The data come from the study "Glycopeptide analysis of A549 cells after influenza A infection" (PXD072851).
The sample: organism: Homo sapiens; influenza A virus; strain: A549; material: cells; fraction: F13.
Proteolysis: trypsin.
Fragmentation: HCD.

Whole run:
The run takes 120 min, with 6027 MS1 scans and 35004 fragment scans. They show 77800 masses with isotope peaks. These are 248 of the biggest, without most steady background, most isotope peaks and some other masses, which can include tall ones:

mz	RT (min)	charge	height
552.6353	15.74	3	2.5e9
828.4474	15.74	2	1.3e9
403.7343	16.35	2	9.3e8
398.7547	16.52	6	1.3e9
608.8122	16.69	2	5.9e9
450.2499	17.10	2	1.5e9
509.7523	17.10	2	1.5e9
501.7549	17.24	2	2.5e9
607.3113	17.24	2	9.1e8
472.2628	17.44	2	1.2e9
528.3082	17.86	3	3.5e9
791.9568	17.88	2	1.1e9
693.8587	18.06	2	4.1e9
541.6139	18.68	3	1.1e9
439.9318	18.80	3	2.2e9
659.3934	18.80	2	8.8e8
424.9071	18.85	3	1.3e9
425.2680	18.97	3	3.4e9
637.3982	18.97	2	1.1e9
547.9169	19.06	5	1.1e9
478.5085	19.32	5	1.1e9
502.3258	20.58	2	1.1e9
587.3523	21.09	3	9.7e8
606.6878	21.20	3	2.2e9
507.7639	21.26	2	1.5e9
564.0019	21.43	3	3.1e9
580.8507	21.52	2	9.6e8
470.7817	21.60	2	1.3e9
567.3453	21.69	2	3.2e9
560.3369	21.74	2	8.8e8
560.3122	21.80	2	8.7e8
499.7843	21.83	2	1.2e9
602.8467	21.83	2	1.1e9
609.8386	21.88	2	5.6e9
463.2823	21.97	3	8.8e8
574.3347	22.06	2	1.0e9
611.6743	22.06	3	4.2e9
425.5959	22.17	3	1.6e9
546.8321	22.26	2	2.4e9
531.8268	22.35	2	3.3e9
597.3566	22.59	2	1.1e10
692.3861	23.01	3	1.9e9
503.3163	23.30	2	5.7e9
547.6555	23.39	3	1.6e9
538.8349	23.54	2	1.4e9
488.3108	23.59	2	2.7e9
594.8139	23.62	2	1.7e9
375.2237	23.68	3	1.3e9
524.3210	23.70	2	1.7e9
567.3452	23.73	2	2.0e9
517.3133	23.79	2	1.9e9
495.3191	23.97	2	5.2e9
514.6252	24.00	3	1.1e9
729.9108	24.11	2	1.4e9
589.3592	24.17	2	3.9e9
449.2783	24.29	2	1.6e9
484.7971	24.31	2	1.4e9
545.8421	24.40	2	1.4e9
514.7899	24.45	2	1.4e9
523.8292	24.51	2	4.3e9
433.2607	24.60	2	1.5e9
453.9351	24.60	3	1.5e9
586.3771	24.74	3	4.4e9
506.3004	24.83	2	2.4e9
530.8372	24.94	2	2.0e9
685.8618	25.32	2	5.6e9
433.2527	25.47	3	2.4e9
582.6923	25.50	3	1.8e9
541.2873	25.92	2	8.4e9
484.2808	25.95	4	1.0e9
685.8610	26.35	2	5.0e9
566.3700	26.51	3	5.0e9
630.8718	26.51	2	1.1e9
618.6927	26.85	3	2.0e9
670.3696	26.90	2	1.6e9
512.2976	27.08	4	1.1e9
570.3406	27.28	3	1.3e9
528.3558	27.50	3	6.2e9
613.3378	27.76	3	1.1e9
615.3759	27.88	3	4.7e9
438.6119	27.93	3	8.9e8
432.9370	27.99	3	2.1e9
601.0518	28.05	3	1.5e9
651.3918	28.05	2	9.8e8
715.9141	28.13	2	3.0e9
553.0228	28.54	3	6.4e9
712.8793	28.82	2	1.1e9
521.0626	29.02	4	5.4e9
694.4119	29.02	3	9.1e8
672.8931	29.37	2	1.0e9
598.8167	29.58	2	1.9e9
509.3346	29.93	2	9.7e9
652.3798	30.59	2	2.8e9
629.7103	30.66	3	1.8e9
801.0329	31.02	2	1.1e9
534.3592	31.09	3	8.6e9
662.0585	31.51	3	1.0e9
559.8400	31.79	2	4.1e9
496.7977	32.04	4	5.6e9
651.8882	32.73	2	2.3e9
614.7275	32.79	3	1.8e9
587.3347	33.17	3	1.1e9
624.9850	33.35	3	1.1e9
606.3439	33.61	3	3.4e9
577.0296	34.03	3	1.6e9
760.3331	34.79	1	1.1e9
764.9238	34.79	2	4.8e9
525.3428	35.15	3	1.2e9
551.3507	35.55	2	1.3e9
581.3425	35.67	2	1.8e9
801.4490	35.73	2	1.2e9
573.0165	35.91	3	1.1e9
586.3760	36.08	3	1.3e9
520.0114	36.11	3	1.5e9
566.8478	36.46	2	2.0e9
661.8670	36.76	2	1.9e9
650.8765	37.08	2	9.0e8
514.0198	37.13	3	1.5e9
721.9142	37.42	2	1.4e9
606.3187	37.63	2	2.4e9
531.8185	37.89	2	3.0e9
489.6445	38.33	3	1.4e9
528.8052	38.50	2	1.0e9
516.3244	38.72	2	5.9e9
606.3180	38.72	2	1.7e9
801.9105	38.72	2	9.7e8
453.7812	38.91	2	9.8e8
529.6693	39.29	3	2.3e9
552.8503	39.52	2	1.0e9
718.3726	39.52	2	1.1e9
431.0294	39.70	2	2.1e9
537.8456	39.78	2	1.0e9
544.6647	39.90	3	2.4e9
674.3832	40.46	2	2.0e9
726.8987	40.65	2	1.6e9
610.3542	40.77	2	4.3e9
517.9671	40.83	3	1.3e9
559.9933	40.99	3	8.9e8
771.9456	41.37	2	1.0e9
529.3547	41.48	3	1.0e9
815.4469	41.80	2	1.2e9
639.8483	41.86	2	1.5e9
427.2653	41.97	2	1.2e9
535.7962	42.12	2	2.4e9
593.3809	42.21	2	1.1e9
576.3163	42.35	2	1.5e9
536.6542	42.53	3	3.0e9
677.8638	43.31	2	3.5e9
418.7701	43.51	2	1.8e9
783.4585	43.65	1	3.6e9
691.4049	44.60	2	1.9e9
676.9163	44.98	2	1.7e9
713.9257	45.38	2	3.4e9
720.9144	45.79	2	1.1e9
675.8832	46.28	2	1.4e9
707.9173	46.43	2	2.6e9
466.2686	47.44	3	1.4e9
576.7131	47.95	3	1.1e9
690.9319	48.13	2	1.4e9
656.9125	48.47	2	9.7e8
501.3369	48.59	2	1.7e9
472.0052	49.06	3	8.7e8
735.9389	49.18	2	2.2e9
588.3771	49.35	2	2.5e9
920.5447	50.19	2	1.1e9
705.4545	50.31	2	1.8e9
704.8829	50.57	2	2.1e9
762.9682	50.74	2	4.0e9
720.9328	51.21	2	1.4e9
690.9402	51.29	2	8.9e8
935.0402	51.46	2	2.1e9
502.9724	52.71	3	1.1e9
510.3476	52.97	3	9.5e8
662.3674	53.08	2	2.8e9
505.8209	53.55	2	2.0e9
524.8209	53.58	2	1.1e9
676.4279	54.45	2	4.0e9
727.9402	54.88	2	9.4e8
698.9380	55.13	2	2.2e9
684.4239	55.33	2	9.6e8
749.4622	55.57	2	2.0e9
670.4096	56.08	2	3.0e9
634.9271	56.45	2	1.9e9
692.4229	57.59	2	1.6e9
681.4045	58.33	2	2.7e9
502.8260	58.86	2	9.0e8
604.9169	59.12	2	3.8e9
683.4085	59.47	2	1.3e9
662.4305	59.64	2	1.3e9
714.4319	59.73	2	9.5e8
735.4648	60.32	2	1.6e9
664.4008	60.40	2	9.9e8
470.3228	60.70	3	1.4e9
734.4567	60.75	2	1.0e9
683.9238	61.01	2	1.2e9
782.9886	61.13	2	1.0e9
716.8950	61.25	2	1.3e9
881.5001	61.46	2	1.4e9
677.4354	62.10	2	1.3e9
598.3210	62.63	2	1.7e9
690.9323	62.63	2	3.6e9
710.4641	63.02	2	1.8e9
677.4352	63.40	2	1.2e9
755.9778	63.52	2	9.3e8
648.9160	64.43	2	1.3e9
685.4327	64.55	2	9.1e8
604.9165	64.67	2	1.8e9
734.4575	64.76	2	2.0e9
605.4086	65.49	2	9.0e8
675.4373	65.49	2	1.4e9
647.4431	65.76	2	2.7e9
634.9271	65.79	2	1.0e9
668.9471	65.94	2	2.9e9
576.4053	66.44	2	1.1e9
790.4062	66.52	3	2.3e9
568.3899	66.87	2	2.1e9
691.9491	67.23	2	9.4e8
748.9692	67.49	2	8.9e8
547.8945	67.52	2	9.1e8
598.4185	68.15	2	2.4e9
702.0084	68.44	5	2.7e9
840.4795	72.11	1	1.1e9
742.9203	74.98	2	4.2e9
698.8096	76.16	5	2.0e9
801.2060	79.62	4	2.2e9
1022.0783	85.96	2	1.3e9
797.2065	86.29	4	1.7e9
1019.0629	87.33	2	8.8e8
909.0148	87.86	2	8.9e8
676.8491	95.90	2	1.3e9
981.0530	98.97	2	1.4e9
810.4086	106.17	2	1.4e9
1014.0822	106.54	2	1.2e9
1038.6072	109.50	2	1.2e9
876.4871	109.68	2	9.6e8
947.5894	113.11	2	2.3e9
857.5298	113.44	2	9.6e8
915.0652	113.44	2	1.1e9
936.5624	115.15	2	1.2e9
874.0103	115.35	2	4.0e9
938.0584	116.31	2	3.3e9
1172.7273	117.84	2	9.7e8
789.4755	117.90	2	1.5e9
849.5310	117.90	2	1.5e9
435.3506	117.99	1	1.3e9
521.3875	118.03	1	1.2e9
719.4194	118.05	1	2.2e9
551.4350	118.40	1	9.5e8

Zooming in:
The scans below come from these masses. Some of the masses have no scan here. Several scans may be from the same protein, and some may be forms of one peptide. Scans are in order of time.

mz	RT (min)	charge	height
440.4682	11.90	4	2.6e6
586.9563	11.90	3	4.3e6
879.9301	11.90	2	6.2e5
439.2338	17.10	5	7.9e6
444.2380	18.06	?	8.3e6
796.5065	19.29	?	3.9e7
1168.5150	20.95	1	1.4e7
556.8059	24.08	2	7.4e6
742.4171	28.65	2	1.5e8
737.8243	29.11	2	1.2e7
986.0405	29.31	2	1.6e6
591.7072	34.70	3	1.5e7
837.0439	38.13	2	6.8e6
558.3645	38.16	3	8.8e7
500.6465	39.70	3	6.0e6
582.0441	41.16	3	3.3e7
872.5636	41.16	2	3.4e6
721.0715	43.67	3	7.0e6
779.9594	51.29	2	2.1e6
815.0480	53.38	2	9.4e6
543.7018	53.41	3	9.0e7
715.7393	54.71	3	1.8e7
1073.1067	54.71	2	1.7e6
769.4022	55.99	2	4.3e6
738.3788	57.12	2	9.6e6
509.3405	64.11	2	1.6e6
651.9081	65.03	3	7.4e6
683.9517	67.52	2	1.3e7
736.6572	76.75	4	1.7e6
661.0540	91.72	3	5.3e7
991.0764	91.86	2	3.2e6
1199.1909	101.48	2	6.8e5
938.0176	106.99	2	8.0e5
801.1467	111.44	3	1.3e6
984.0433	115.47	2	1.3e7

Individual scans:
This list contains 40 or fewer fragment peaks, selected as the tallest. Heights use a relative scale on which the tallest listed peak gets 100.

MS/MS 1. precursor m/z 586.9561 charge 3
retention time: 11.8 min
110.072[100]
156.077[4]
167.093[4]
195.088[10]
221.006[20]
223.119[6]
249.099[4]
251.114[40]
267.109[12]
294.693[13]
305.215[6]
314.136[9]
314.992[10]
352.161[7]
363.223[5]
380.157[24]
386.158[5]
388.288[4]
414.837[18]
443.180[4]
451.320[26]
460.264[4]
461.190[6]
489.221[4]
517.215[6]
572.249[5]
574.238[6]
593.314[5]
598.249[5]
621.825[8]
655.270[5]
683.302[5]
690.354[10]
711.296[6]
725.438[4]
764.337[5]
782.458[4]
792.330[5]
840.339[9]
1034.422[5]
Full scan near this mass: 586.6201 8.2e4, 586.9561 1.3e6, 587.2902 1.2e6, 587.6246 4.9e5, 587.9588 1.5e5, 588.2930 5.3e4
Fragment assignments:
110.072 imm. H
167.093 internal-HG-CO
195.088 internal-HG
223.119 a2
249.099 internal-HE-H2O
251.114 b2
267.109 internal-HE
294.693 y2 2+
305.215 cleaved tag
352.161 a3
363.223 y3 2+
380.157 b3
451.320 y1
460.264 y5 2+
461.190 internal-HEHG
489.221 a4
517.215 b4
574.238 b5
593.314 y7 2+
621.825 y8 2+
683.302 a6
690.354 y9 2+
711.296 b6
725.438 y3
782.458 y4
840.339 b7
1034.422 b9
Assignment: [Acetyl]-AHEHGHEHGHHK[TMTpro]
Estimated confidence: 99%
Lower-ranked matches: none close
Source protein: NADH dehydrogenase [ubiquinone] 1 beta subcomplex subunit 3 (NDUFB3, O43676)

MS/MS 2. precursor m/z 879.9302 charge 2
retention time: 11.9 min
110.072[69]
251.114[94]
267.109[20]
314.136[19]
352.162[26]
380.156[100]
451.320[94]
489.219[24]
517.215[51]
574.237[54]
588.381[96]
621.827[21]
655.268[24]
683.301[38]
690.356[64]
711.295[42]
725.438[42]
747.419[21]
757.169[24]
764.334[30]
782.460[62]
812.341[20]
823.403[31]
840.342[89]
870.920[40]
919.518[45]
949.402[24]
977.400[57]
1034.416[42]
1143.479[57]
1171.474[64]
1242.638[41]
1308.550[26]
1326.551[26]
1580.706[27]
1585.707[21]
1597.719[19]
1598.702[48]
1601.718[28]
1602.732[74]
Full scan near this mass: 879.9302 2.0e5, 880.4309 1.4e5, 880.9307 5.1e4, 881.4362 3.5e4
The same neutral mass as scan 1, in a different charge state and at about the same time. The peaks in common include scan 1's b6, b7, b9, y1, y3, y4, y8 2+ and y9 2+.
Fragment assignments:
110.072 imm. H
251.114 b2
267.109 internal-HE
352.162 a3
380.156 b3
451.320 y1
489.219 a4
517.215 b4
574.237 b5
588.381 y2
621.827 y8 2+
683.301 a6
690.356 y9 2+
711.295 b6
725.438 y3
782.460 y4
812.341 a7
823.403 y11 2+
840.342 b7
870.920 precursor-H2O 2+
919.518 y5
949.402 a8
977.400 b8
1034.416 b9
1143.479 a10
1171.474 b10
1242.638 y8
1308.550 b11
Assignment: [Acetyl]-AHEHGHEHGHHK[TMTpro]
Estimated confidence: 99%
Lower-ranked matches: none close
Source protein: NADH dehydrogenase [ubiquinone] 1 beta subcomplex subunit 3 (NDUFB3, O43676)

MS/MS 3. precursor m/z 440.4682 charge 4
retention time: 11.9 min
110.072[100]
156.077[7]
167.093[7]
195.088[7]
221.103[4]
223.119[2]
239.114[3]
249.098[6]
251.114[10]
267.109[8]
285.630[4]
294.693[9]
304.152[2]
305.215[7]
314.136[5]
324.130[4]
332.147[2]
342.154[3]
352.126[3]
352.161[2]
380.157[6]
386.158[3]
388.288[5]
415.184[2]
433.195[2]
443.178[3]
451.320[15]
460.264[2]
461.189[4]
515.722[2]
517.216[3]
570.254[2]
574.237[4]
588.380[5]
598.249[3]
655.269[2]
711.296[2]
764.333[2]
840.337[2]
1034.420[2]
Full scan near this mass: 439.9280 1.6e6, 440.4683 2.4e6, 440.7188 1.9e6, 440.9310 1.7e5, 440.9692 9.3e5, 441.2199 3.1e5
The same neutral mass as scan 2, in a different charge state and at about the same time. The peaks in common include that scan's b3, b4, b5, b6, b7, b9, y1 and y2.
Fragment assignments:
110.072 imm. H
167.093 internal-HG-CO
195.088 internal-HG
223.119 a2
239.114 internal-HE-CO
249.098 internal-HE-H2O
251.114 b2
267.109 internal-HE
294.693 y2 2+
305.215 cleaved tag
324.130 internal-EHG
332.147 internal-HGH
352.161 a3
380.157 b3
451.320 y1
460.264 y5 2+
461.189 internal-HEHG
517.216 b4
574.237 b5
588.380 y2
711.296 b6
840.337 b7
1034.420 b9
Assignment: [Acetyl]-AHEHGHEHGHHK[TMTpro]
Estimated confidence: 99%
Lower-ranked matches: none close
Source protein: NADH dehydrogenase [ubiquinone] 1 beta subcomplex subunit 3 (NDUFB3, O43676)

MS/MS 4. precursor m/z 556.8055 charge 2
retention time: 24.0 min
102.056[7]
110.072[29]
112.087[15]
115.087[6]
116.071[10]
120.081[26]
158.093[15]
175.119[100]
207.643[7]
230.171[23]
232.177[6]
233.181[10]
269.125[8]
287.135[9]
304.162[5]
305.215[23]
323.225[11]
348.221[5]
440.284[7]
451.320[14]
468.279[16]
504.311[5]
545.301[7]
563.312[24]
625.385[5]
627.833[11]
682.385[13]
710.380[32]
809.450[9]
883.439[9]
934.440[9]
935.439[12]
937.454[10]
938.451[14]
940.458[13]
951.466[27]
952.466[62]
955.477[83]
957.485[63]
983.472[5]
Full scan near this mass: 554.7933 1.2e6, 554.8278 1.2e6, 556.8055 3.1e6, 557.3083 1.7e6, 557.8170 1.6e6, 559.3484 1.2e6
Fragment assignments:
102.056 imm. E
112.087 imm. R-NH3
120.081 imm. F
158.093 y1-NH3
175.119 y1
287.135 y2-NH3
304.162 y2
305.215 cleaved tag
545.301 b4-H2O
563.312 b4
682.385 a5
710.380 b5
809.450 b6
Assignment: [TMTpro]-GGGSFVER
Estimated confidence: 99%
Lower-ranked matches: none close
Source protein: SH3KBP1-binding protein 1 (SHKBP1, Q8TBC3)

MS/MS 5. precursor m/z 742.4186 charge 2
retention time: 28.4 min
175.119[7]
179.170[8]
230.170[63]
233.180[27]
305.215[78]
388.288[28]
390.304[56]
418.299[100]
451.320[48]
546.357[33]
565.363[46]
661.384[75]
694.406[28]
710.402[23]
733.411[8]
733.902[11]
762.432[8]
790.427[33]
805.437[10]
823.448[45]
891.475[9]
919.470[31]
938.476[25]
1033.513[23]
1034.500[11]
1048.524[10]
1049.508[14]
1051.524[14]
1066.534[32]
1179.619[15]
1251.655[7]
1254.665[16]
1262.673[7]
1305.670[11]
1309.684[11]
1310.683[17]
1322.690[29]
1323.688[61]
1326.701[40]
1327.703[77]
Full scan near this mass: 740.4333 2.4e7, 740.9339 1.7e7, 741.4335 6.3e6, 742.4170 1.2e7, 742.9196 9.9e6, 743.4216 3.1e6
Fragment assignments:
305.215 cleaved tag
390.304 a1
418.299 b1
451.320 y1
546.357 b2
565.363 y2
661.384 b3
694.406 y3
733.411 precursor-H2O 2+
733.902 precursor-NH3 2+
762.432 a4
790.427 b4
805.437 y4-H2O
823.448 y4
891.475 a5
919.470 b5
938.476 y5
1033.513 b6
1048.524 y6-H2O
1049.508 y6-NH3
1066.534 y6
Assignment: [TMTpro]-IQDEENK[TMTpro]
Estimated confidence: 99%
Lower-ranked matches: none close
Source protein: ERO1-like protein alpha (ERO1A, Q96HE7)

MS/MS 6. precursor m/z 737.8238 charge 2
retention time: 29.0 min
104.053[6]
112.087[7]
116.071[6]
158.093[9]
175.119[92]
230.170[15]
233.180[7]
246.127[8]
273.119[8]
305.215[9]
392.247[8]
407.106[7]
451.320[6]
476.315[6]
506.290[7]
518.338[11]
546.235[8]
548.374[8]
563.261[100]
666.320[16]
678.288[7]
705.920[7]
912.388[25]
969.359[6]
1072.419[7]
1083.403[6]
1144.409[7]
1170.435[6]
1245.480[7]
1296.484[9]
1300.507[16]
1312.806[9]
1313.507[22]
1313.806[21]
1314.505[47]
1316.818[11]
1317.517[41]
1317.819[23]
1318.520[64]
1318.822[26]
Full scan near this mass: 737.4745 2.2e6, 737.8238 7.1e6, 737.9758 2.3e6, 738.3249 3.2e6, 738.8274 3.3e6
Fragment assignments:
104.053 imm. M
112.087 imm. R-NH3
158.093 y1-NH3
175.119 y1
273.119 y2-NH3
305.215 cleaved tag
392.247 b1
407.106 internal-C[Carbamidomethyl]MD
506.290 b2
546.235 y4-NH3
563.261 y4
666.320 b3
678.288 y5
912.388 b5
969.359 y7
1072.419 b6
1083.403 y8
Assignment: [TMTpro]-SNC[Carbamidomethyl]MDC[Carbamidomethyl]LDR
Estimated confidence: 99%
Lower-ranked matches: none close
Source protein: Phosphatidylinositol-3-phosphatase SAC1 (SACM1L, Q9NTJ5)

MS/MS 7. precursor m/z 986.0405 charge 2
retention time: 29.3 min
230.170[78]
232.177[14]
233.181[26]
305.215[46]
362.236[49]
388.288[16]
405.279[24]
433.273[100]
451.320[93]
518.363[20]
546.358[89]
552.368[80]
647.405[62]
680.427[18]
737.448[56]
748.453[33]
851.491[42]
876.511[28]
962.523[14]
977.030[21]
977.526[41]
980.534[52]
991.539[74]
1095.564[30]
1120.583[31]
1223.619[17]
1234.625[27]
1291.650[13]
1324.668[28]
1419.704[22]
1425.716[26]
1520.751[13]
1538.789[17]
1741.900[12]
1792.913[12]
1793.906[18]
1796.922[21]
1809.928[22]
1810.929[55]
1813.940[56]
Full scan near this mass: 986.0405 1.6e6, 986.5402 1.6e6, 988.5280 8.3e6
Fragment assignments:
305.215 cleaved tag
362.236 b1
405.279 a2
433.273 b2
451.320 y1
518.363 a3
546.358 b3
552.368 y2
647.405 b4
680.427 y3
737.448 y4
748.453 b5
851.491 y5
876.511 b6
962.523 y6-H2O
977.030 precursor-H2O 2+
977.526 precursor-NH3 2+
980.534 y6
991.539 b7
1095.564 y7
1120.583 b8
1223.619 y8
1234.625 b9
1291.650 b10
1324.668 y9
1419.704 b11
1425.716 y10
1520.751 b12
1538.789 y11
Assignment: [TMTpro]-GALTTQDENGQTK[TMTpro]
Estimated confidence: 99%
Lower-ranked matches: none close
Source protein: A-kinase anchor protein 8-like (AKAP8L, Q9ULX6)

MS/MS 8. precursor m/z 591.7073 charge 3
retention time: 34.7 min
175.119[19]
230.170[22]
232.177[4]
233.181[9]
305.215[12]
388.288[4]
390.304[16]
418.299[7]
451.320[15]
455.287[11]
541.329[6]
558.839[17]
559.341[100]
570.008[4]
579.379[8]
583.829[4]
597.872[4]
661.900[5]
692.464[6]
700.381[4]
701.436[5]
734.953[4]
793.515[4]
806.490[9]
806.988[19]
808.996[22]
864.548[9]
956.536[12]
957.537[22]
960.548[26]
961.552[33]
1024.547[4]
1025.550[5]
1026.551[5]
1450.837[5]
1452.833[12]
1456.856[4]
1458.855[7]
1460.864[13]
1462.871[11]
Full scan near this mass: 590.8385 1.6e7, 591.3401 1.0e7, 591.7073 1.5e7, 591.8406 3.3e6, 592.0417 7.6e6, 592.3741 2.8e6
Fragment assignments:
305.215 cleaved tag
451.320 y1
455.287 b3 2+
541.329 b5 2+
579.379 y2
597.872 b6 2+
661.900 b7 2+
692.464 y3
793.515 y4
864.548 y5
Assignment: [TMTpro]-GK[TMTpro]DATLQK[TMTpro]
Estimated confidence: 99%
Lower-ranked matches: none close
Source protein: Man(5)GlcNAc(2)-PP-dolichol translocation protein RFT1 (RFT1, Q96AA3)

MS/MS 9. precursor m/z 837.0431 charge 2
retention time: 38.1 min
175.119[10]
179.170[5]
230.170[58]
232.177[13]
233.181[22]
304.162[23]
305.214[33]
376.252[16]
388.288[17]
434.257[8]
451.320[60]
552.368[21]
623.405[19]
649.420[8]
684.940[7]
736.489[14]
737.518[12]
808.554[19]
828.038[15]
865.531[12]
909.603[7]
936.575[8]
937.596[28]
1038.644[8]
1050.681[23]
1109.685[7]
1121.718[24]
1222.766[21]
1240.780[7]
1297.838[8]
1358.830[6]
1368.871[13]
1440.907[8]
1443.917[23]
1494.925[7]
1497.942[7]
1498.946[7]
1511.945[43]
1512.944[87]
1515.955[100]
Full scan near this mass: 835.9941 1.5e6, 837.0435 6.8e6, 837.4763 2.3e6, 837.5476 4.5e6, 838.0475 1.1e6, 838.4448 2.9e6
Fragment assignments:
305.214 cleaved tag
376.252 b1
451.320 y1
552.368 y2
623.405 y3
649.420 y6 2+
736.489 y4
808.554 b2
828.038 precursor-H2O 2+
865.531 y5
909.603 a3
937.596 b3
1050.681 b4
1121.718 b5
1222.766 b6
1297.838 y6
Assignment: [TMTpro]-AK[TMTpro]ELATK[TMTpro]
Estimated confidence: 99%
Lower-ranked matches: none close
Source protein: Large ribosomal subunit protein eL8 (RPL7A, P62424)

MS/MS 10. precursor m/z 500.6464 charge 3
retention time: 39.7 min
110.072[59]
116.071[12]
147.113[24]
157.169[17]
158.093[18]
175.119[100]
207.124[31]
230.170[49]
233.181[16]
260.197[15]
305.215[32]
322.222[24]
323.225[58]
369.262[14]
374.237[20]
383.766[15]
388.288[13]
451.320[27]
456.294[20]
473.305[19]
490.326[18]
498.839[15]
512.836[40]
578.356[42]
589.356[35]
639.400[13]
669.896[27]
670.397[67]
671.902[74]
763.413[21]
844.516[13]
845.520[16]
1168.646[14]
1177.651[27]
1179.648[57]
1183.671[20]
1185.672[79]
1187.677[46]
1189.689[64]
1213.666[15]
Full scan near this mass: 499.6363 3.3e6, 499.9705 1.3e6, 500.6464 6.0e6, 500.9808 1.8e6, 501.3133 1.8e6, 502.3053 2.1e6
Fragment assignments:
158.093 y1-NH3
175.119 y1
305.215 cleaved tag
369.262 b1 2+
456.294 b3 2+
512.836 b4 2+
578.356 b5 2+
763.413 y7
Assignment: [TMTpro]-K[TMTpro]SSLMVAR
Estimated confidence: 99%
Lower-ranked matches: none close
Source protein: A-kinase anchor protein 8-like (AKAP8L, Q9ULX6)

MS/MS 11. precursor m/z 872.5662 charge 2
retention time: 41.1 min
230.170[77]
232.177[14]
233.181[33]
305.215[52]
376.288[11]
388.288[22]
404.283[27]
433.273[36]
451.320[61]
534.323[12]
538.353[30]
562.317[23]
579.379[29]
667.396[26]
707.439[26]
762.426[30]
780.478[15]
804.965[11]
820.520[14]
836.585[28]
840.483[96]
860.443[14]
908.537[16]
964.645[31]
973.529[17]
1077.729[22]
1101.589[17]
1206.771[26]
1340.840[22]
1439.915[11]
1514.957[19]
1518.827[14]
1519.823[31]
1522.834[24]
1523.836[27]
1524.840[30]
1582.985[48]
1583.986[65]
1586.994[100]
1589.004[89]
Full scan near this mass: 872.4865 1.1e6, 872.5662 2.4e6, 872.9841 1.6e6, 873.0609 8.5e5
Fragment assignments:
305.215 cleaved tag
376.288 a1
404.283 b1
451.320 y1
538.353 y2
667.396 y3
780.478 y4
836.585 b2
908.537 y5
964.645 b3
1077.729 b4
1206.771 b5
1340.840 y6
Assignment: [TMTpro]-VK[TMTpro]QIESK[TMTpro]
Estimated confidence: 99%
Lower-ranked matches: none close
Source protein: Thioredoxin (TXN, P10599)

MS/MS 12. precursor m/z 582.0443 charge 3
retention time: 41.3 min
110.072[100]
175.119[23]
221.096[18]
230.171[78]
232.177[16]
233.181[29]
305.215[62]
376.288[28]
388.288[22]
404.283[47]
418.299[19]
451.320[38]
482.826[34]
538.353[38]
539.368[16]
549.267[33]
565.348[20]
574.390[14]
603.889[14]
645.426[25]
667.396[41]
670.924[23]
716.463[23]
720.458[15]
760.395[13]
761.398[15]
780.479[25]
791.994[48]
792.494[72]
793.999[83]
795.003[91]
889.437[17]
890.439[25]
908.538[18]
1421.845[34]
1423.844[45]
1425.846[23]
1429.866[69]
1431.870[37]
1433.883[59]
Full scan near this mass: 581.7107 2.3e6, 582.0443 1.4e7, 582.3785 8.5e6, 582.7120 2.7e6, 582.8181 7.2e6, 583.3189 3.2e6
Same neutral mass as scan 11, at another charge and at about the same time. Recurring here: scan 11's b1, y1, y2, y3, y4 and y5.
Fragment assignments:
305.215 cleaved tag
376.288 a1
404.283 b1
451.320 y1
482.826 b3 2+
538.353 y2
539.368 b4 2+
603.889 b5 2+
667.396 y3
670.924 y6 2+
780.479 y4
908.538 y5
Assignment: [TMTpro]-VK[TMTpro]QIESK[TMTpro]
Estimated confidence: 99%
Lower-ranked matches: none close
Source protein: Thioredoxin (TXN, P10599)

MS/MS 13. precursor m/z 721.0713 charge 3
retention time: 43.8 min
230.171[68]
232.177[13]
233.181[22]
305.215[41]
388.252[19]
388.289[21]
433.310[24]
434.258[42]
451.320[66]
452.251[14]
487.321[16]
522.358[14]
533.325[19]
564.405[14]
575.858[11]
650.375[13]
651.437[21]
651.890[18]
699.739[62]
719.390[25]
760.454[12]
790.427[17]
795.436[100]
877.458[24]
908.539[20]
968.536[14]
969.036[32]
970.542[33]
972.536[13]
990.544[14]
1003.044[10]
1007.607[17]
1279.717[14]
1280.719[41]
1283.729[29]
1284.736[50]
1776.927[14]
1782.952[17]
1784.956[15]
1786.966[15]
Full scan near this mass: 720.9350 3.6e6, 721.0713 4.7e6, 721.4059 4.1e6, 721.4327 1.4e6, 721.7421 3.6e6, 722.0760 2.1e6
Fragment assignments:
305.215 cleaved tag
433.310 y1-H2O
451.320 y1
452.251 b1
487.321 b2-CH4SO
699.739 precursor-CH4SO 3+
795.436 y4
Assignment: [TMTpro]-M[Oxidation]VYYGK[TMTpro]PSC[Carbamidomethyl]K[TMTpro]
Estimated confidence: 90%
Lower-ranked matches: none close
Source protein: Polynucleotide 5'-hydroxyl-kinase NOL9 (NOL9, Q5SY16)

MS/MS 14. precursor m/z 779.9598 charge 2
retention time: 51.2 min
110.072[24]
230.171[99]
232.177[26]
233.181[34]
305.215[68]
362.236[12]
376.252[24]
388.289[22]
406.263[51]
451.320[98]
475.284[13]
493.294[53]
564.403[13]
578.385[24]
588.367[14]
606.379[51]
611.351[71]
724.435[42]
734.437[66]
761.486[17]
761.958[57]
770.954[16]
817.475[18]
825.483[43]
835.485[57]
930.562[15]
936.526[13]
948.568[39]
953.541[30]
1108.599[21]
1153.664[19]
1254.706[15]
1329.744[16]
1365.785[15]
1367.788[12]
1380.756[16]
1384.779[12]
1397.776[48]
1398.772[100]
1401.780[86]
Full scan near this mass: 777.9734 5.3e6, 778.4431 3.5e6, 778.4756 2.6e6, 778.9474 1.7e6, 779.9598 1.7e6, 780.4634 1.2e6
Fragment assignments:
305.215 cleaved tag
406.263 b1
451.320 y1
475.284 b2-H2O
493.294 b2
578.385 a3
588.367 b3-H2O
606.379 b3
611.351 y2
724.435 y3
734.437 b4
770.954 precursor-H2O 2+
817.475 b5-H2O
825.483 y4
835.485 b5
930.562 b6-H2O
948.568 b6
953.541 y5
1108.599 b7
1153.664 y7
Assignment: [TMTpro]-TSIQTLC[Carbamidomethyl]K[TMTpro]
Estimated confidence: 99%
Lower-ranked matches: none close
Source protein: TRAF3-interacting protein 1 (TRAF3IP1, Q8TDR0)

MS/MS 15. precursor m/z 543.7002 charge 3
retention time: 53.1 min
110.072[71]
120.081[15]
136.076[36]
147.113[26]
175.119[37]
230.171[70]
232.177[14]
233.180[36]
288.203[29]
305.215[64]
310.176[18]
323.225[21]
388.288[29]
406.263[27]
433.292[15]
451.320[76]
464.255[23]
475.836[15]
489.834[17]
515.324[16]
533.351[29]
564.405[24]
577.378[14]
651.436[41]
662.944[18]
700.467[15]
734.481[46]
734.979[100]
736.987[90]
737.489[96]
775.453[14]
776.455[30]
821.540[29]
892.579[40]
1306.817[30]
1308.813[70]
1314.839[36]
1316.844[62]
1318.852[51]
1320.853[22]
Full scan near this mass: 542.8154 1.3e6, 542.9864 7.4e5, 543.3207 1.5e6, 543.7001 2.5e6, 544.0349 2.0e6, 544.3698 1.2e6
Fragment assignments:
305.215 cleaved tag
433.292 b3 2+
451.320 y1
489.834 b4 2+
533.351 b5 2+
564.405 y2
651.436 y3
821.540 y5
892.579 y6
Assignment: [TMTpro]-K[TMTpro]AGLSLK[TMTpro]
Estimated confidence: 99%
Lower-ranked matches: none close
Source protein: 3-ketoacyl-CoA thiolase, mitochondrial (ACAA2, P42765)

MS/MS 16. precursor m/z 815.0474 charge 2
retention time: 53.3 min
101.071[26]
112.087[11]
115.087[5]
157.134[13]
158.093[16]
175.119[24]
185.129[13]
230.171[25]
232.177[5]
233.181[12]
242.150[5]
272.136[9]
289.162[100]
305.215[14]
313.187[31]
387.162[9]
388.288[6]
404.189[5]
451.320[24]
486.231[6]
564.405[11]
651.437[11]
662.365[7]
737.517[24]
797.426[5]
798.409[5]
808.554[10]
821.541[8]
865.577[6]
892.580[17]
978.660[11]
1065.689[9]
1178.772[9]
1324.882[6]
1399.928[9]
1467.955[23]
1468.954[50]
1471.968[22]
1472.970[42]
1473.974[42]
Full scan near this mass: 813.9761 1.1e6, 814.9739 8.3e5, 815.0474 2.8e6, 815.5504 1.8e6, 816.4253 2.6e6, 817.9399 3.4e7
Same neutral mass as scan 15, in a different charge state and at about the same time. Shared peaks include that scan's y1, y2, y3, y5 and y6.
Fragment assignments:
242.150 internal-AGL
305.215 cleaved tag
451.320 y1
564.405 y2
651.437 y3
737.517 b1
808.554 b2
821.541 y5
865.577 b3
892.580 y6
978.660 b4
1065.689 b5
1178.772 b6
Assignment: [TMTpro]-K[TMTpro]AGLSLK[TMTpro]
Estimated confidence: 99%
Lower-ranked matches: none close
Source protein: 3-ketoacyl-CoA thiolase, mitochondrial (ACAA2, P42765)

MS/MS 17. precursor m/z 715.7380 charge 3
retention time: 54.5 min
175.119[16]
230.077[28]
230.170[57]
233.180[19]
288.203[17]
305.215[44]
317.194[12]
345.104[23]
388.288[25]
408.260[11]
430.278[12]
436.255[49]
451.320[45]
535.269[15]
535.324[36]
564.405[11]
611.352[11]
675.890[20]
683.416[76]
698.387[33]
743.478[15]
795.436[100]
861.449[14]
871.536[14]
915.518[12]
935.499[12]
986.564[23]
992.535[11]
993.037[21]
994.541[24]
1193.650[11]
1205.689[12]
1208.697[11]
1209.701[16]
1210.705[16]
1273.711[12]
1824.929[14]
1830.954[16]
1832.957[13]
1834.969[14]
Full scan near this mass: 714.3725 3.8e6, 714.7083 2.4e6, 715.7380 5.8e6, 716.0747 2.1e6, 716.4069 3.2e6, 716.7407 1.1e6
Against scan 13, the neutral mass is about 16.00 Da lighter. Recurring here: that scan's y1 and y4. Moved by the same mass: that scan's b1 to 436.255.
Fragment assignments:
305.215 cleaved tag
408.260 a1
436.255 b1
451.320 y1
535.324 b2
611.352 y2
675.890 b6 2+
698.387 b3
795.436 y4
861.449 b4
1210.705 y5-NH3
Assignment: [TMTpro]-MVYYGK[TMTpro]PSC[Carbamidomethyl]K[TMTpro]
Estimated confidence: 99%
Lower-ranked matches: none close
Source protein: Polynucleotide 5'-hydroxyl-kinase NOL9 (NOL9, Q5SY16)

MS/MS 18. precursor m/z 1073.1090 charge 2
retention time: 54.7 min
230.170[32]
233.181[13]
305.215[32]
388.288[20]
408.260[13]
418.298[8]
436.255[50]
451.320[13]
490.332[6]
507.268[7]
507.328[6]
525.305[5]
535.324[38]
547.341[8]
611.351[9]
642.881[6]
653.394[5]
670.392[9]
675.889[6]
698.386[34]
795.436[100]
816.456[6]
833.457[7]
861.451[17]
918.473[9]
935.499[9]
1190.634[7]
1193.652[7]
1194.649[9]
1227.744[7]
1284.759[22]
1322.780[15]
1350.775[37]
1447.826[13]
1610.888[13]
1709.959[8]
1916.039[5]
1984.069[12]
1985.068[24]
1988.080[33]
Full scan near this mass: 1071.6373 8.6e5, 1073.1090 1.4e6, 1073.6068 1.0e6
The same neutral mass as scan 17, in a different charge state and at about the same time. Shared peaks include that scan's b1, b2, b3, b4, b6 2+, y1, y2 and y4.
Fragment assignments:
305.215 cleaved tag
408.260 a1
436.255 b1
451.320 y1
490.332 internal-GK[TMTpro]
507.328 a2
535.324 b2
611.351 y2
642.881 y6 2+
653.394 internal-YGK[TMTpro]
670.392 a3
675.889 b6 2+
698.386 b3
795.436 y4
816.456 internal-YYGK[TMTpro]
833.457 a4
861.451 b4
918.473 b5
1227.744 y5
1284.759 y6
1322.780 a6
1350.775 b6
1447.826 b7
1610.888 y8
1709.959 y9
Assignment: [TMTpro]-MVYYGK[TMTpro]PSC[Carbamidomethyl]K[TMTpro]
Estimated confidence: 99%
Lower-ranked matches: none close
Source protein: Polynucleotide 5'-hydroxyl-kinase NOL9 (NOL9, Q5SY16)

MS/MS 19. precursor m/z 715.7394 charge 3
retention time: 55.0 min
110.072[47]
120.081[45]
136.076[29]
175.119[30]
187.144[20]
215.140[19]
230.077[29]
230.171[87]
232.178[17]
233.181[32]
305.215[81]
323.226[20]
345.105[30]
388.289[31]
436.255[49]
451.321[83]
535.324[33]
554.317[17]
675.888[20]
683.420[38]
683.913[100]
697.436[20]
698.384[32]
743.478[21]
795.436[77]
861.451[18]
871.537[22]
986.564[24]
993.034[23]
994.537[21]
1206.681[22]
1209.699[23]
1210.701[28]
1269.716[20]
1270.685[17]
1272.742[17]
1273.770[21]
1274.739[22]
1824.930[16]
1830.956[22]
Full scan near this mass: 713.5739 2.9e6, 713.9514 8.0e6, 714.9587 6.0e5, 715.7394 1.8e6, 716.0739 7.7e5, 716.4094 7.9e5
Same precursor as scan 17. Recurring here: that scan's b1, b2, b3, b4, b6 2+, y1 and y4.
Fragment assignments:
136.076 imm. Y
305.215 cleaved tag
436.255 b1
451.321 y1
535.324 b2
675.888 b6 2+
698.384 b3
795.436 y4
861.451 b4
1210.701 y5-NH3
Assignment: [TMTpro]-MVYYGK[TMTpro]PSC[Carbamidomethyl]K[TMTpro]
Estimated confidence: 99%
Lower-ranked matches: none close
Source protein: Polynucleotide 5'-hydroxyl-kinase NOL9 (NOL9, Q5SY16)

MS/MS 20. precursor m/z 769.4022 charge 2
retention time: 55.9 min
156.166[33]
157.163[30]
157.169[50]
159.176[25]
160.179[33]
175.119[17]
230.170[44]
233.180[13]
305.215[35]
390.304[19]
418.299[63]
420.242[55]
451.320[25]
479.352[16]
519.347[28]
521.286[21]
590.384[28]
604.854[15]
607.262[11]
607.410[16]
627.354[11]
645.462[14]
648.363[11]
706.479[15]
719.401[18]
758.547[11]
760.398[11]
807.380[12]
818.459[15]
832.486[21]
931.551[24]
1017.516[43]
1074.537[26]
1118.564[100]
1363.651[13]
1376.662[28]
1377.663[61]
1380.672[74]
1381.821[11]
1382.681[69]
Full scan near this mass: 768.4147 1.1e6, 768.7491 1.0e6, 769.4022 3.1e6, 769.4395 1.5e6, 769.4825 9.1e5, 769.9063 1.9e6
Fragment assignments:
175.119 y1
305.215 cleaved tag
420.242 b1
521.286 b2
607.262 y6
760.398 precursor-H2O 2+
807.380 y8
818.459 b5
931.551 b6
1017.516 y10
1118.564 y11
Assignment: [TMTpro]-DTPLSLAC[Carbamidomethyl]SGGR
Estimated confidence: 99%
Lower-ranked matches: none close
Source protein: Ankyrin repeat and KH domain-containing protein 1 (ANKHD1, Q8IWZ3) (or a close relative)

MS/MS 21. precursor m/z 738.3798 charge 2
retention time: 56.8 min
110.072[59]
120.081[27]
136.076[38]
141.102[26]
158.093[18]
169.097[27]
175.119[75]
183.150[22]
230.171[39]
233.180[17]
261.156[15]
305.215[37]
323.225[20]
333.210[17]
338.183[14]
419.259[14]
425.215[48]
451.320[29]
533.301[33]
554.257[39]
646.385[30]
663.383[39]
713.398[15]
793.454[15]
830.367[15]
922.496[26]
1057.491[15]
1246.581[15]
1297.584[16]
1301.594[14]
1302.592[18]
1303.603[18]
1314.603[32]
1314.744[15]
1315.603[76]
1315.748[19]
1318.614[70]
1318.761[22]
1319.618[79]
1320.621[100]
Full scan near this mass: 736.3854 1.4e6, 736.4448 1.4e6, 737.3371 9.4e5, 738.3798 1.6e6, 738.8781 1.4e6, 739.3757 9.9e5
Fragment assignments:
120.081 imm. F
136.076 imm. Y
158.093 y1-NH3
175.119 y1
305.215 cleaved tag
338.183 y2
419.259 b1
425.215 y3
533.301 b2
554.257 y4
646.385 b3
793.454 b4
830.367 y6
922.496 b5
1057.491 y8
Assignment: [TMTpro]-NNIFEESYR
Estimated confidence: 99%
Lower-ranked matches: none close
Source protein: E3 ubiquitin-protein ligase NEDD4-like (NEDD4L, Q96PU5)

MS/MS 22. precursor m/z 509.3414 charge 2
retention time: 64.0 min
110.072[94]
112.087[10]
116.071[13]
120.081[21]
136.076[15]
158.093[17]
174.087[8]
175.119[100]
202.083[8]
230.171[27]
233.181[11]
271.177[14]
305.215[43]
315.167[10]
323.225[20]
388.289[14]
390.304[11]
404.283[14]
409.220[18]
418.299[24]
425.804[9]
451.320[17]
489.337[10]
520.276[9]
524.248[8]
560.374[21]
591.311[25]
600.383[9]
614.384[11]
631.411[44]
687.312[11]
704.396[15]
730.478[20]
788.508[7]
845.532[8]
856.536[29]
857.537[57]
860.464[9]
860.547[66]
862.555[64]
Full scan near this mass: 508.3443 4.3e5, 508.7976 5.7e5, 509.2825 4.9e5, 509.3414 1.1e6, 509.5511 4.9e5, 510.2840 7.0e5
Fragment assignments:
112.087 imm. R-NH3
158.093 y1-NH3
175.119 y1
271.177 y2-NH3
305.215 cleaved tag
390.304 a1
418.299 b1
489.337 b2
560.374 b3
600.383 y6
631.411 b4
730.478 b5
Assignment: [TMTpro]-LAAAVLR
Estimated confidence: 99%
Lower-ranked matches: none close
Source protein: Ankyrin repeat and KH domain-containing protein 1 (ANKHD1, Q8IWZ3)

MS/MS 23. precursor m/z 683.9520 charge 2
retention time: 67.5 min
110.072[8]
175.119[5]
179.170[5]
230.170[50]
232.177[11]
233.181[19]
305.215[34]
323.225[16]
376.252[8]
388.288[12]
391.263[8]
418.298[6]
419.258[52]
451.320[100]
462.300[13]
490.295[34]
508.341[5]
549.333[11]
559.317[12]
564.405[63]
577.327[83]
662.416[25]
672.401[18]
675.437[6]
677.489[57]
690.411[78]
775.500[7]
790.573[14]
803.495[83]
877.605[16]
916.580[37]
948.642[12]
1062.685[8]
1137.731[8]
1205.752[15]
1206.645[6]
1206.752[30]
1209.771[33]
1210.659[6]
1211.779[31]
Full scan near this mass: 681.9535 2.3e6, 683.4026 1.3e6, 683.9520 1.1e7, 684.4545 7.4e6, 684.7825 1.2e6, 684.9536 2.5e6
Fragment assignments:
305.215 cleaved tag
391.263 a1
419.258 b1
451.320 y1
462.300 a2
490.295 b2
549.333 a3
559.317 b3-H2O
564.405 y2
577.327 b3
662.416 a4
672.401 b4-H2O
675.437 precursor-NH3 2+
677.489 y3
690.411 b4
775.500 a5
790.573 y4
803.495 b5
877.605 y5
916.580 b6
948.642 y6
Assignment: [TMTpro]-NASILLK[TMTpro]
Estimated confidence: 99%
Lower-ranked matches: none close
Source protein: Ankyrin repeat and KH domain-containing protein 1 (ANKHD1, Q8IWZ3)

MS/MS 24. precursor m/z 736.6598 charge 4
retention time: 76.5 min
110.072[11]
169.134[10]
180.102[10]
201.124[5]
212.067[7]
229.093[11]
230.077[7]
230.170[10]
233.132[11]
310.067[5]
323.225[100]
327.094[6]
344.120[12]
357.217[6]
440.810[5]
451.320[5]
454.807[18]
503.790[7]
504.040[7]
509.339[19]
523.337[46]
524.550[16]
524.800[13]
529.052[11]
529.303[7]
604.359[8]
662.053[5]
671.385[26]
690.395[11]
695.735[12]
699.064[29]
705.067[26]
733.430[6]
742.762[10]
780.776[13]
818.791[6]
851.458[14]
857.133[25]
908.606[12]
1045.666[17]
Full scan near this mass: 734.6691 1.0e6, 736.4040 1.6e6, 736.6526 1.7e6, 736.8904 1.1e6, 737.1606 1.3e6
Fragment assignments: none made
Assignment: no confident match

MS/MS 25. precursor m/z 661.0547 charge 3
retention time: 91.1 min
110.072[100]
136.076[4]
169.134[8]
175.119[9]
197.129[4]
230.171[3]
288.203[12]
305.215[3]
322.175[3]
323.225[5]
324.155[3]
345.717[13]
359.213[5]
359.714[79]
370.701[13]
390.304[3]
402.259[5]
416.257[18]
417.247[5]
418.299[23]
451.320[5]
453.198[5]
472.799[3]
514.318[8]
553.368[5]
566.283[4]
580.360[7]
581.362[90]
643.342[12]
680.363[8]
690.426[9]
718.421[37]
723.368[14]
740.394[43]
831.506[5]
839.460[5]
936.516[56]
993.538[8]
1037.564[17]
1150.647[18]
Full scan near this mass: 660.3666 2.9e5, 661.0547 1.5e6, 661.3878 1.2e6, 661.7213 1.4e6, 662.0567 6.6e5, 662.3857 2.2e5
Fragment assignments:
110.072 imm. H
136.076 imm. Y
169.134 internal-PV-CO
175.119 y1
197.129 internal-PV
288.203 y2
305.215 cleaved tag
322.175 y5 2+
324.155 internal-PPE
359.714 b3 2+
370.701 y6 2+
390.304 a1
416.257 b4 2+
417.247 y3
418.299 b1
453.198 internal-PPEE
472.799 b5 2+
514.318 b6-H2O 2+
553.368 a2
566.283 internal-PPEEL
581.362 b2
643.342 y5
690.426 a3
718.421 b3
723.368 y6-NH3
740.394 y6
831.506 b4
839.460 y7
936.516 y8
1037.564 y9
1150.647 y10
Assignment: [TMTpro]-LYHILTPVPPEELR
Estimated confidence: 99%
Lower-ranked matches: none close
Source protein: Polynucleotide 5'-hydroxyl-kinase NOL9 (NOL9, Q5SY16)

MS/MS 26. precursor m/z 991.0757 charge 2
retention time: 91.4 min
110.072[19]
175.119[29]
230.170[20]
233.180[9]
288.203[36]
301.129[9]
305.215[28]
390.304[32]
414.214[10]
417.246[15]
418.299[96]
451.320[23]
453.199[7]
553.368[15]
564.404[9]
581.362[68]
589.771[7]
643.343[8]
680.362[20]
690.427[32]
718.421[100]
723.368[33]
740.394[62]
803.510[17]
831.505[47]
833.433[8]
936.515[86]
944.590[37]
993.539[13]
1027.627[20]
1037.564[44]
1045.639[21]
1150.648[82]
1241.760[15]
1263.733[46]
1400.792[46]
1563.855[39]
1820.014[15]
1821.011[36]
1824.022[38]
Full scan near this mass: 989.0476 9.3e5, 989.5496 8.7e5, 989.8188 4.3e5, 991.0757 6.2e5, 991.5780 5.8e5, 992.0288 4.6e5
The same neutral mass as scan 25, at another charge and at about the same time. Recurring here: that scan's y1, y2, y3, y5, y6, y8, y9 and y10.
Fragment assignments:
110.072 imm. H
175.119 y1
288.203 y2
301.129 internal-YH
305.215 cleaved tag
390.304 a1
414.214 internal-YHI
417.246 y3
418.299 b1
453.199 internal-PPEE
553.368 a2
581.362 b2
643.343 y5
690.427 a3
718.421 b3
723.368 y6-NH3
740.394 y6
803.510 a4
831.505 b4
936.515 y8
944.590 b5
1027.627 b6-H2O
1037.564 y9
1045.639 b6
1150.648 y10
1241.760 b8
1263.733 y11
1400.792 y12
1563.855 y13
Assignment: [TMTpro]-LYHILTPVPPEELR
Estimated confidence: 99%
Lower-ranked matches: none close
Source protein: Polynucleotide 5'-hydroxyl-kinase NOL9 (NOL9, Q5SY16)

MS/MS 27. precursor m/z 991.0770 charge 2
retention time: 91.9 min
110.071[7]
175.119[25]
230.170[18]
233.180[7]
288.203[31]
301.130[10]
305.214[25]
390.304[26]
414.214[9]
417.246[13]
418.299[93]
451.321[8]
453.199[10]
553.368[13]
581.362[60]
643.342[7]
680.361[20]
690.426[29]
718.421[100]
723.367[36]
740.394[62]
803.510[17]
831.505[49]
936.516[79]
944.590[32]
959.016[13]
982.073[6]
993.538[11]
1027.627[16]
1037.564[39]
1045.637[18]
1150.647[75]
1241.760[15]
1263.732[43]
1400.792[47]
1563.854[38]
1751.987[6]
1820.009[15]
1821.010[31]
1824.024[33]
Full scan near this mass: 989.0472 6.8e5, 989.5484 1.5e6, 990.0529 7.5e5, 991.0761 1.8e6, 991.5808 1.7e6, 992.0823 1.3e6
Same precursor as scan 26. The peaks in common include that scan's y5, y6, y8, y9, y10, y11, y12 and y13.
Fragment assignments:
110.071 imm. H
175.119 y1
288.203 y2
301.130 internal-YH
305.214 cleaved tag
390.304 a1
414.214 internal-YHI
417.246 y3
418.299 b1
453.199 internal-PPEE
553.368 a2
581.362 b2
643.342 y5
690.426 a3
718.421 b3
723.367 y6-NH3
740.394 y6
803.510 a4
831.505 b4
936.516 y8
944.590 b5
982.073 precursor-H2O 2+
1027.627 b6-H2O
1037.564 y9
1045.637 b6
1150.647 y10
1241.760 b8
1263.732 y11
1400.792 y12
1563.854 y13
Assignment: [TMTpro]-LYHILTPVPPEELR
Estimated confidence: 99%
Lower-ranked matches: none close
Source protein: Polynucleotide 5'-hydroxyl-kinase NOL9 (NOL9, Q5SY16)

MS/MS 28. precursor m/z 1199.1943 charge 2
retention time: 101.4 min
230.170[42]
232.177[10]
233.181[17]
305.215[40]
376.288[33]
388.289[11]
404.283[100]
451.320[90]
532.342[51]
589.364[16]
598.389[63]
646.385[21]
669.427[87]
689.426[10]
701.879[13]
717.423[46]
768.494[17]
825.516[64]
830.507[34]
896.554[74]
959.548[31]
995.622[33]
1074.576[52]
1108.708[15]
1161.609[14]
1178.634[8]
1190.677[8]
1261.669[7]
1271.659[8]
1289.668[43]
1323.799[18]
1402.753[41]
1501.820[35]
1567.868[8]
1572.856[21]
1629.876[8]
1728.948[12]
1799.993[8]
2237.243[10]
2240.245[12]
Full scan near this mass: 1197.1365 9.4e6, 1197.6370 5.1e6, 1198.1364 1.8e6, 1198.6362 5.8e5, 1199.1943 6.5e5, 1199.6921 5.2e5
Fragment assignments:
305.215 cleaved tag
376.288 a1
404.283 b1
451.320 y1
532.342 b2
589.364 b3
598.389 y2
646.385 b4
669.427 y3
689.426 a5
717.423 b5
768.494 y4
825.516 y5
830.507 b6
896.554 y6
959.548 b7
995.622 y7
1074.576 b8
1108.708 y8
1161.609 b9
1190.677 precursor-NH3 2+
1261.669 a10
1271.659 b10-H2O
1289.668 b10
1323.799 y10
1402.753 b11
1501.820 b12
1567.868 y12
1572.856 b13
1629.876 b14
1728.948 b15
1799.993 b16
Assignment: [TMTpro]-VQGGALEDSQLVAGVAFK[TMTpro]
Estimated confidence: 90%
Lower-ranked matches: none close
Source protein: T-complex protein 1 subunit eta (CCT7, Q99832)

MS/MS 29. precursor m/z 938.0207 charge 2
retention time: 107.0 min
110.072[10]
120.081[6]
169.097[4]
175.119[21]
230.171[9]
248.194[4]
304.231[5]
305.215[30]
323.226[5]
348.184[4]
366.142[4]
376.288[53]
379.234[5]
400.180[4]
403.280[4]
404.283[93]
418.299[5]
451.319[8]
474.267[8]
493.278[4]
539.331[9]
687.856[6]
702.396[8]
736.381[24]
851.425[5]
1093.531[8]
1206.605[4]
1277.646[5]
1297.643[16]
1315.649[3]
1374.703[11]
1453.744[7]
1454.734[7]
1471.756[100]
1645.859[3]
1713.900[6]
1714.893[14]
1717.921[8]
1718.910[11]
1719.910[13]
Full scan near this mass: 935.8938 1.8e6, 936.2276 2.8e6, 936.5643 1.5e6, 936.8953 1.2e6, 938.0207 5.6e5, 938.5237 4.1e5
Fragment assignments:
120.081 imm. F
169.097 internal-PA
175.119 y1
305.215 cleaved tag
376.288 a1
379.234 internal-PPAI
404.283 b1
474.267 y4
493.278 internal-PPAIN
687.856 y12 2+
736.381 y13 2+
851.425 y7
1093.531 y9
1206.605 y10
1277.646 y11
1374.703 y12
1453.744 y13-H2O
1454.734 y13-NH3
1471.756 y13
Assignment: [TMTpro]-VPPAINQFTQ[Deamidated]ALDR
Estimated confidence: 90%
Lower-ranked matches: none close
Source protein: Large ribosomal subunit protein eL8 (RPL7A, P62424)

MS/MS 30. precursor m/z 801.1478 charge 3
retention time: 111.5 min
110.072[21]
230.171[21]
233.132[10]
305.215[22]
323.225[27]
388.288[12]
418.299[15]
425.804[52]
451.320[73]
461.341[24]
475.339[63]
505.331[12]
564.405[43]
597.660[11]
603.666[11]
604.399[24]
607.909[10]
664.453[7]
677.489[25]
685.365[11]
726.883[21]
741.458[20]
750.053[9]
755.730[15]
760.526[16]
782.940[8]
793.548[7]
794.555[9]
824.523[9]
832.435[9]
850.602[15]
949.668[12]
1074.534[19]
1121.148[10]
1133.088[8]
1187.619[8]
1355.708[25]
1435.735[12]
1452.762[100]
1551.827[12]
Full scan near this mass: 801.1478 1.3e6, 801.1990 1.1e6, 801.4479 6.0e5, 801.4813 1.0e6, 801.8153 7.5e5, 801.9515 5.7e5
Fragment assignments:
305.215 cleaved tag
418.299 b1
425.804 b2 2+
475.339 b3 2+
607.909 b6 2+
664.453 b7 2+
685.365 y6
726.883 y13 2+
832.435 y7
850.602 b2
949.668 b3
1074.534 y9
1187.619 y10
1355.708 y12
1435.735 y13-NH3
1452.762 y13
1551.827 y14
Assignment: [TMTpro]-LK[TMTpro]VPPAINQFTQALD[Dehydrated]R
Estimated confidence: 75%
Lower-ranked matches: [TMTpro]-LK[TMTpro]VPPAINQFT[Dehydrated]QALDR [10%]
The site of the modification is ambiguous.
Source protein: Large ribosomal subunit protein eL8 (RPL7A, P62424), if the peptide is right

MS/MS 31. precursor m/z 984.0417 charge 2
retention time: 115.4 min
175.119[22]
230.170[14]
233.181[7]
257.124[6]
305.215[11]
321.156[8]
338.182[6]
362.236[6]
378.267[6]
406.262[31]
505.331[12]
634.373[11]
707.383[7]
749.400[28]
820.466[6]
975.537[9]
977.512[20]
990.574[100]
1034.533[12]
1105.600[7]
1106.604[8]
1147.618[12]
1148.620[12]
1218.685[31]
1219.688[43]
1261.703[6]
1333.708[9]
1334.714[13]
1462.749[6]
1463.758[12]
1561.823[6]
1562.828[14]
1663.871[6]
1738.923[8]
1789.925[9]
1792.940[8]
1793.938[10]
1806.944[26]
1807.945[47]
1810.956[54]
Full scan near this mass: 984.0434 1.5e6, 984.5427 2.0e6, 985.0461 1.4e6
Fragment assignments:
175.119 y1
257.124 internal-QQ
305.215 cleaved tag
321.156 y2-NH3
338.182 y2
378.267 a1
406.262 b1
505.331 b2
634.373 b3
707.383 y5
749.400 b4
820.466 y6
975.537 precursor-NH3 2+
977.512 b6
990.574 y8
1034.533 b7
1105.600 y9
1106.604 y9 13C
1147.618 b8
1148.620 b8 13C
1218.685 y10
1219.688 y10 13C
1333.708 y11
1334.714 y11 13C
1462.749 y12
1561.823 y13
Assignment: [TMTpro]-TVEDLDGLIQQIYR
Estimated confidence: 99%
Lower-ranked matches: none close
Source protein: A-kinase anchor protein 8-like (AKAP8L, Q9ULX6)

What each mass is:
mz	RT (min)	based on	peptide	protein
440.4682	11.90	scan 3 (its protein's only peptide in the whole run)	[Acetyl]-AHEHGHEHGHHK[TMTpro]	NDUFB3 (rests on one peptide)
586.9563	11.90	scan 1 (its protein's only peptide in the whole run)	[Acetyl]-AHEHGHEHGHHK[TMTpro]	NDUFB3 (rests on one peptide)
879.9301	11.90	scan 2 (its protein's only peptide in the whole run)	[Acetyl]-AHEHGHEHGHHK[TMTpro]	NDUFB3 (rests on one peptide)
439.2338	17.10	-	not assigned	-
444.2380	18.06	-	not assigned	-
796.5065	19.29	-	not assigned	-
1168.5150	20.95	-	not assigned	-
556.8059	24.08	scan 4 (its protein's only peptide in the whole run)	[TMTpro]-GGGSFVER	SHKBP1 (rests on one peptide)
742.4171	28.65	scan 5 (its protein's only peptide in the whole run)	[TMTpro]-IQDEENK[TMTpro]	ERO1A (rests on one peptide)
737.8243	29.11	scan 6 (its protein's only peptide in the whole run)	[TMTpro]-SNC[Carbamidomethyl]MDC[Carbamidomethyl]LDR	SACM1L (rests on one peptide)
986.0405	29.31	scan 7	[TMTpro]-GALTTQDENGQTK[TMTpro]	AKAP8L
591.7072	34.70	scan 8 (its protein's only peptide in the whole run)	[TMTpro]-GK[TMTpro]DATLQK[TMTpro]	RFT1 (rests on one peptide)
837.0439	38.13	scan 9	[TMTpro]-AK[TMTpro]ELATK[TMTpro]	RPL7A
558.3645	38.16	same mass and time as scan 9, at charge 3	[TMTpro]-AK[TMTpro]ELATK[TMTpro]	RPL7A
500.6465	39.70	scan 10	[TMTpro]-K[TMTpro]SSLMVAR	AKAP8L
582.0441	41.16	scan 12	[TMTpro]-VK[TMTpro]QIESK[TMTpro]	TXN
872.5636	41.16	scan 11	[TMTpro]-VK[TMTpro]QIESK[TMTpro]	TXN
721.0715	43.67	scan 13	[TMTpro]-M[Oxidation]VYYGK[TMTpro]PSC[Carbamidomethyl]K[TMTpro]	NOL9
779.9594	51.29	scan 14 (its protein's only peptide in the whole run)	[TMTpro]-TSIQTLC[Carbamidomethyl]K[TMTpro]	TRAF3IP1 (rests on one peptide)
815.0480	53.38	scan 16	[TMTpro]-K[TMTpro]AGLSLK[TMTpro]	ACAA2
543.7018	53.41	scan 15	[TMTpro]-K[TMTpro]AGLSLK[TMTpro]	ACAA2
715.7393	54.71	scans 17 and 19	[TMTpro]-MVYYGK[TMTpro]PSC[Carbamidomethyl]K[TMTpro]	NOL9
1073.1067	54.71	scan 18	[TMTpro]-MVYYGK[TMTpro]PSC[Carbamidomethyl]K[TMTpro]	NOL9
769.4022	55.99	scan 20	[TMTpro]-DTPLSLAC[Carbamidomethyl]SGGR	ANKHD1 (or a close relative)
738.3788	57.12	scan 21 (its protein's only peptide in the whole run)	[TMTpro]-NNIFEESYR	NEDD4L (rests on one peptide)
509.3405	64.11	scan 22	[TMTpro]-LAAAVLR	ANKHD1
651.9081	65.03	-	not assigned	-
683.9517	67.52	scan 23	[TMTpro]-NASILLK[TMTpro]	ANKHD1
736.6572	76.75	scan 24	not assigned	-
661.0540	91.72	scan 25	[TMTpro]-LYHILTPVPPEELR	NOL9
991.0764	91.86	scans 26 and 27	[TMTpro]-LYHILTPVPPEELR	NOL9
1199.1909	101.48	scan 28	[TMTpro]-VQGGALEDSQLVAGVAFK[TMTpro]	CCT7
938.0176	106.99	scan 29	[TMTpro]-VPPAINQFTQ[Deamidated]ALDR	RPL7A
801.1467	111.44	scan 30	[TMTpro]-LK[TMTpro]VPPAINQFTQALD[Dehydrated]R (uncertain)	RPL7A, if the peptide is right
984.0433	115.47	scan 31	[TMTpro]-TVEDLDGLIQQIYR	AKAP8L

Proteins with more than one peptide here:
- Scans 7, 10 and 31: 3 peptides of A-kinase anchor protein 8-like (AKAP8L, Q9ULX6). These scans cover residues 350-362, 449-462 and 520-527 of its 646 residues.
- Scans 9 and 29: 2 peptides of Large ribosomal subunit protein eL8 (RPL7A, P62424). These scans cover residues 76-89 and 258-264 of its 266 residues. Scan 30 may belong here too.
- Scans 13, 17, 18, 19, 25, 26 and 27: 2 peptides of Polynucleotide 5'-hydroxyl-kinase NOL9 (NOL9, Q5SY16). These scans cover residues 371-380 and 620-633 of its 702 residues.
- Scans 20, 22 and 23: 3 peptides of Ankyrin repeat and KH domain-containing protein 1 (ANKHD1, Q8IWZ3). These scans cover residues 79-85, 1123-1134 and 1427-1433 of its 2542 residues. 1 of the peptides could also come from a close relative.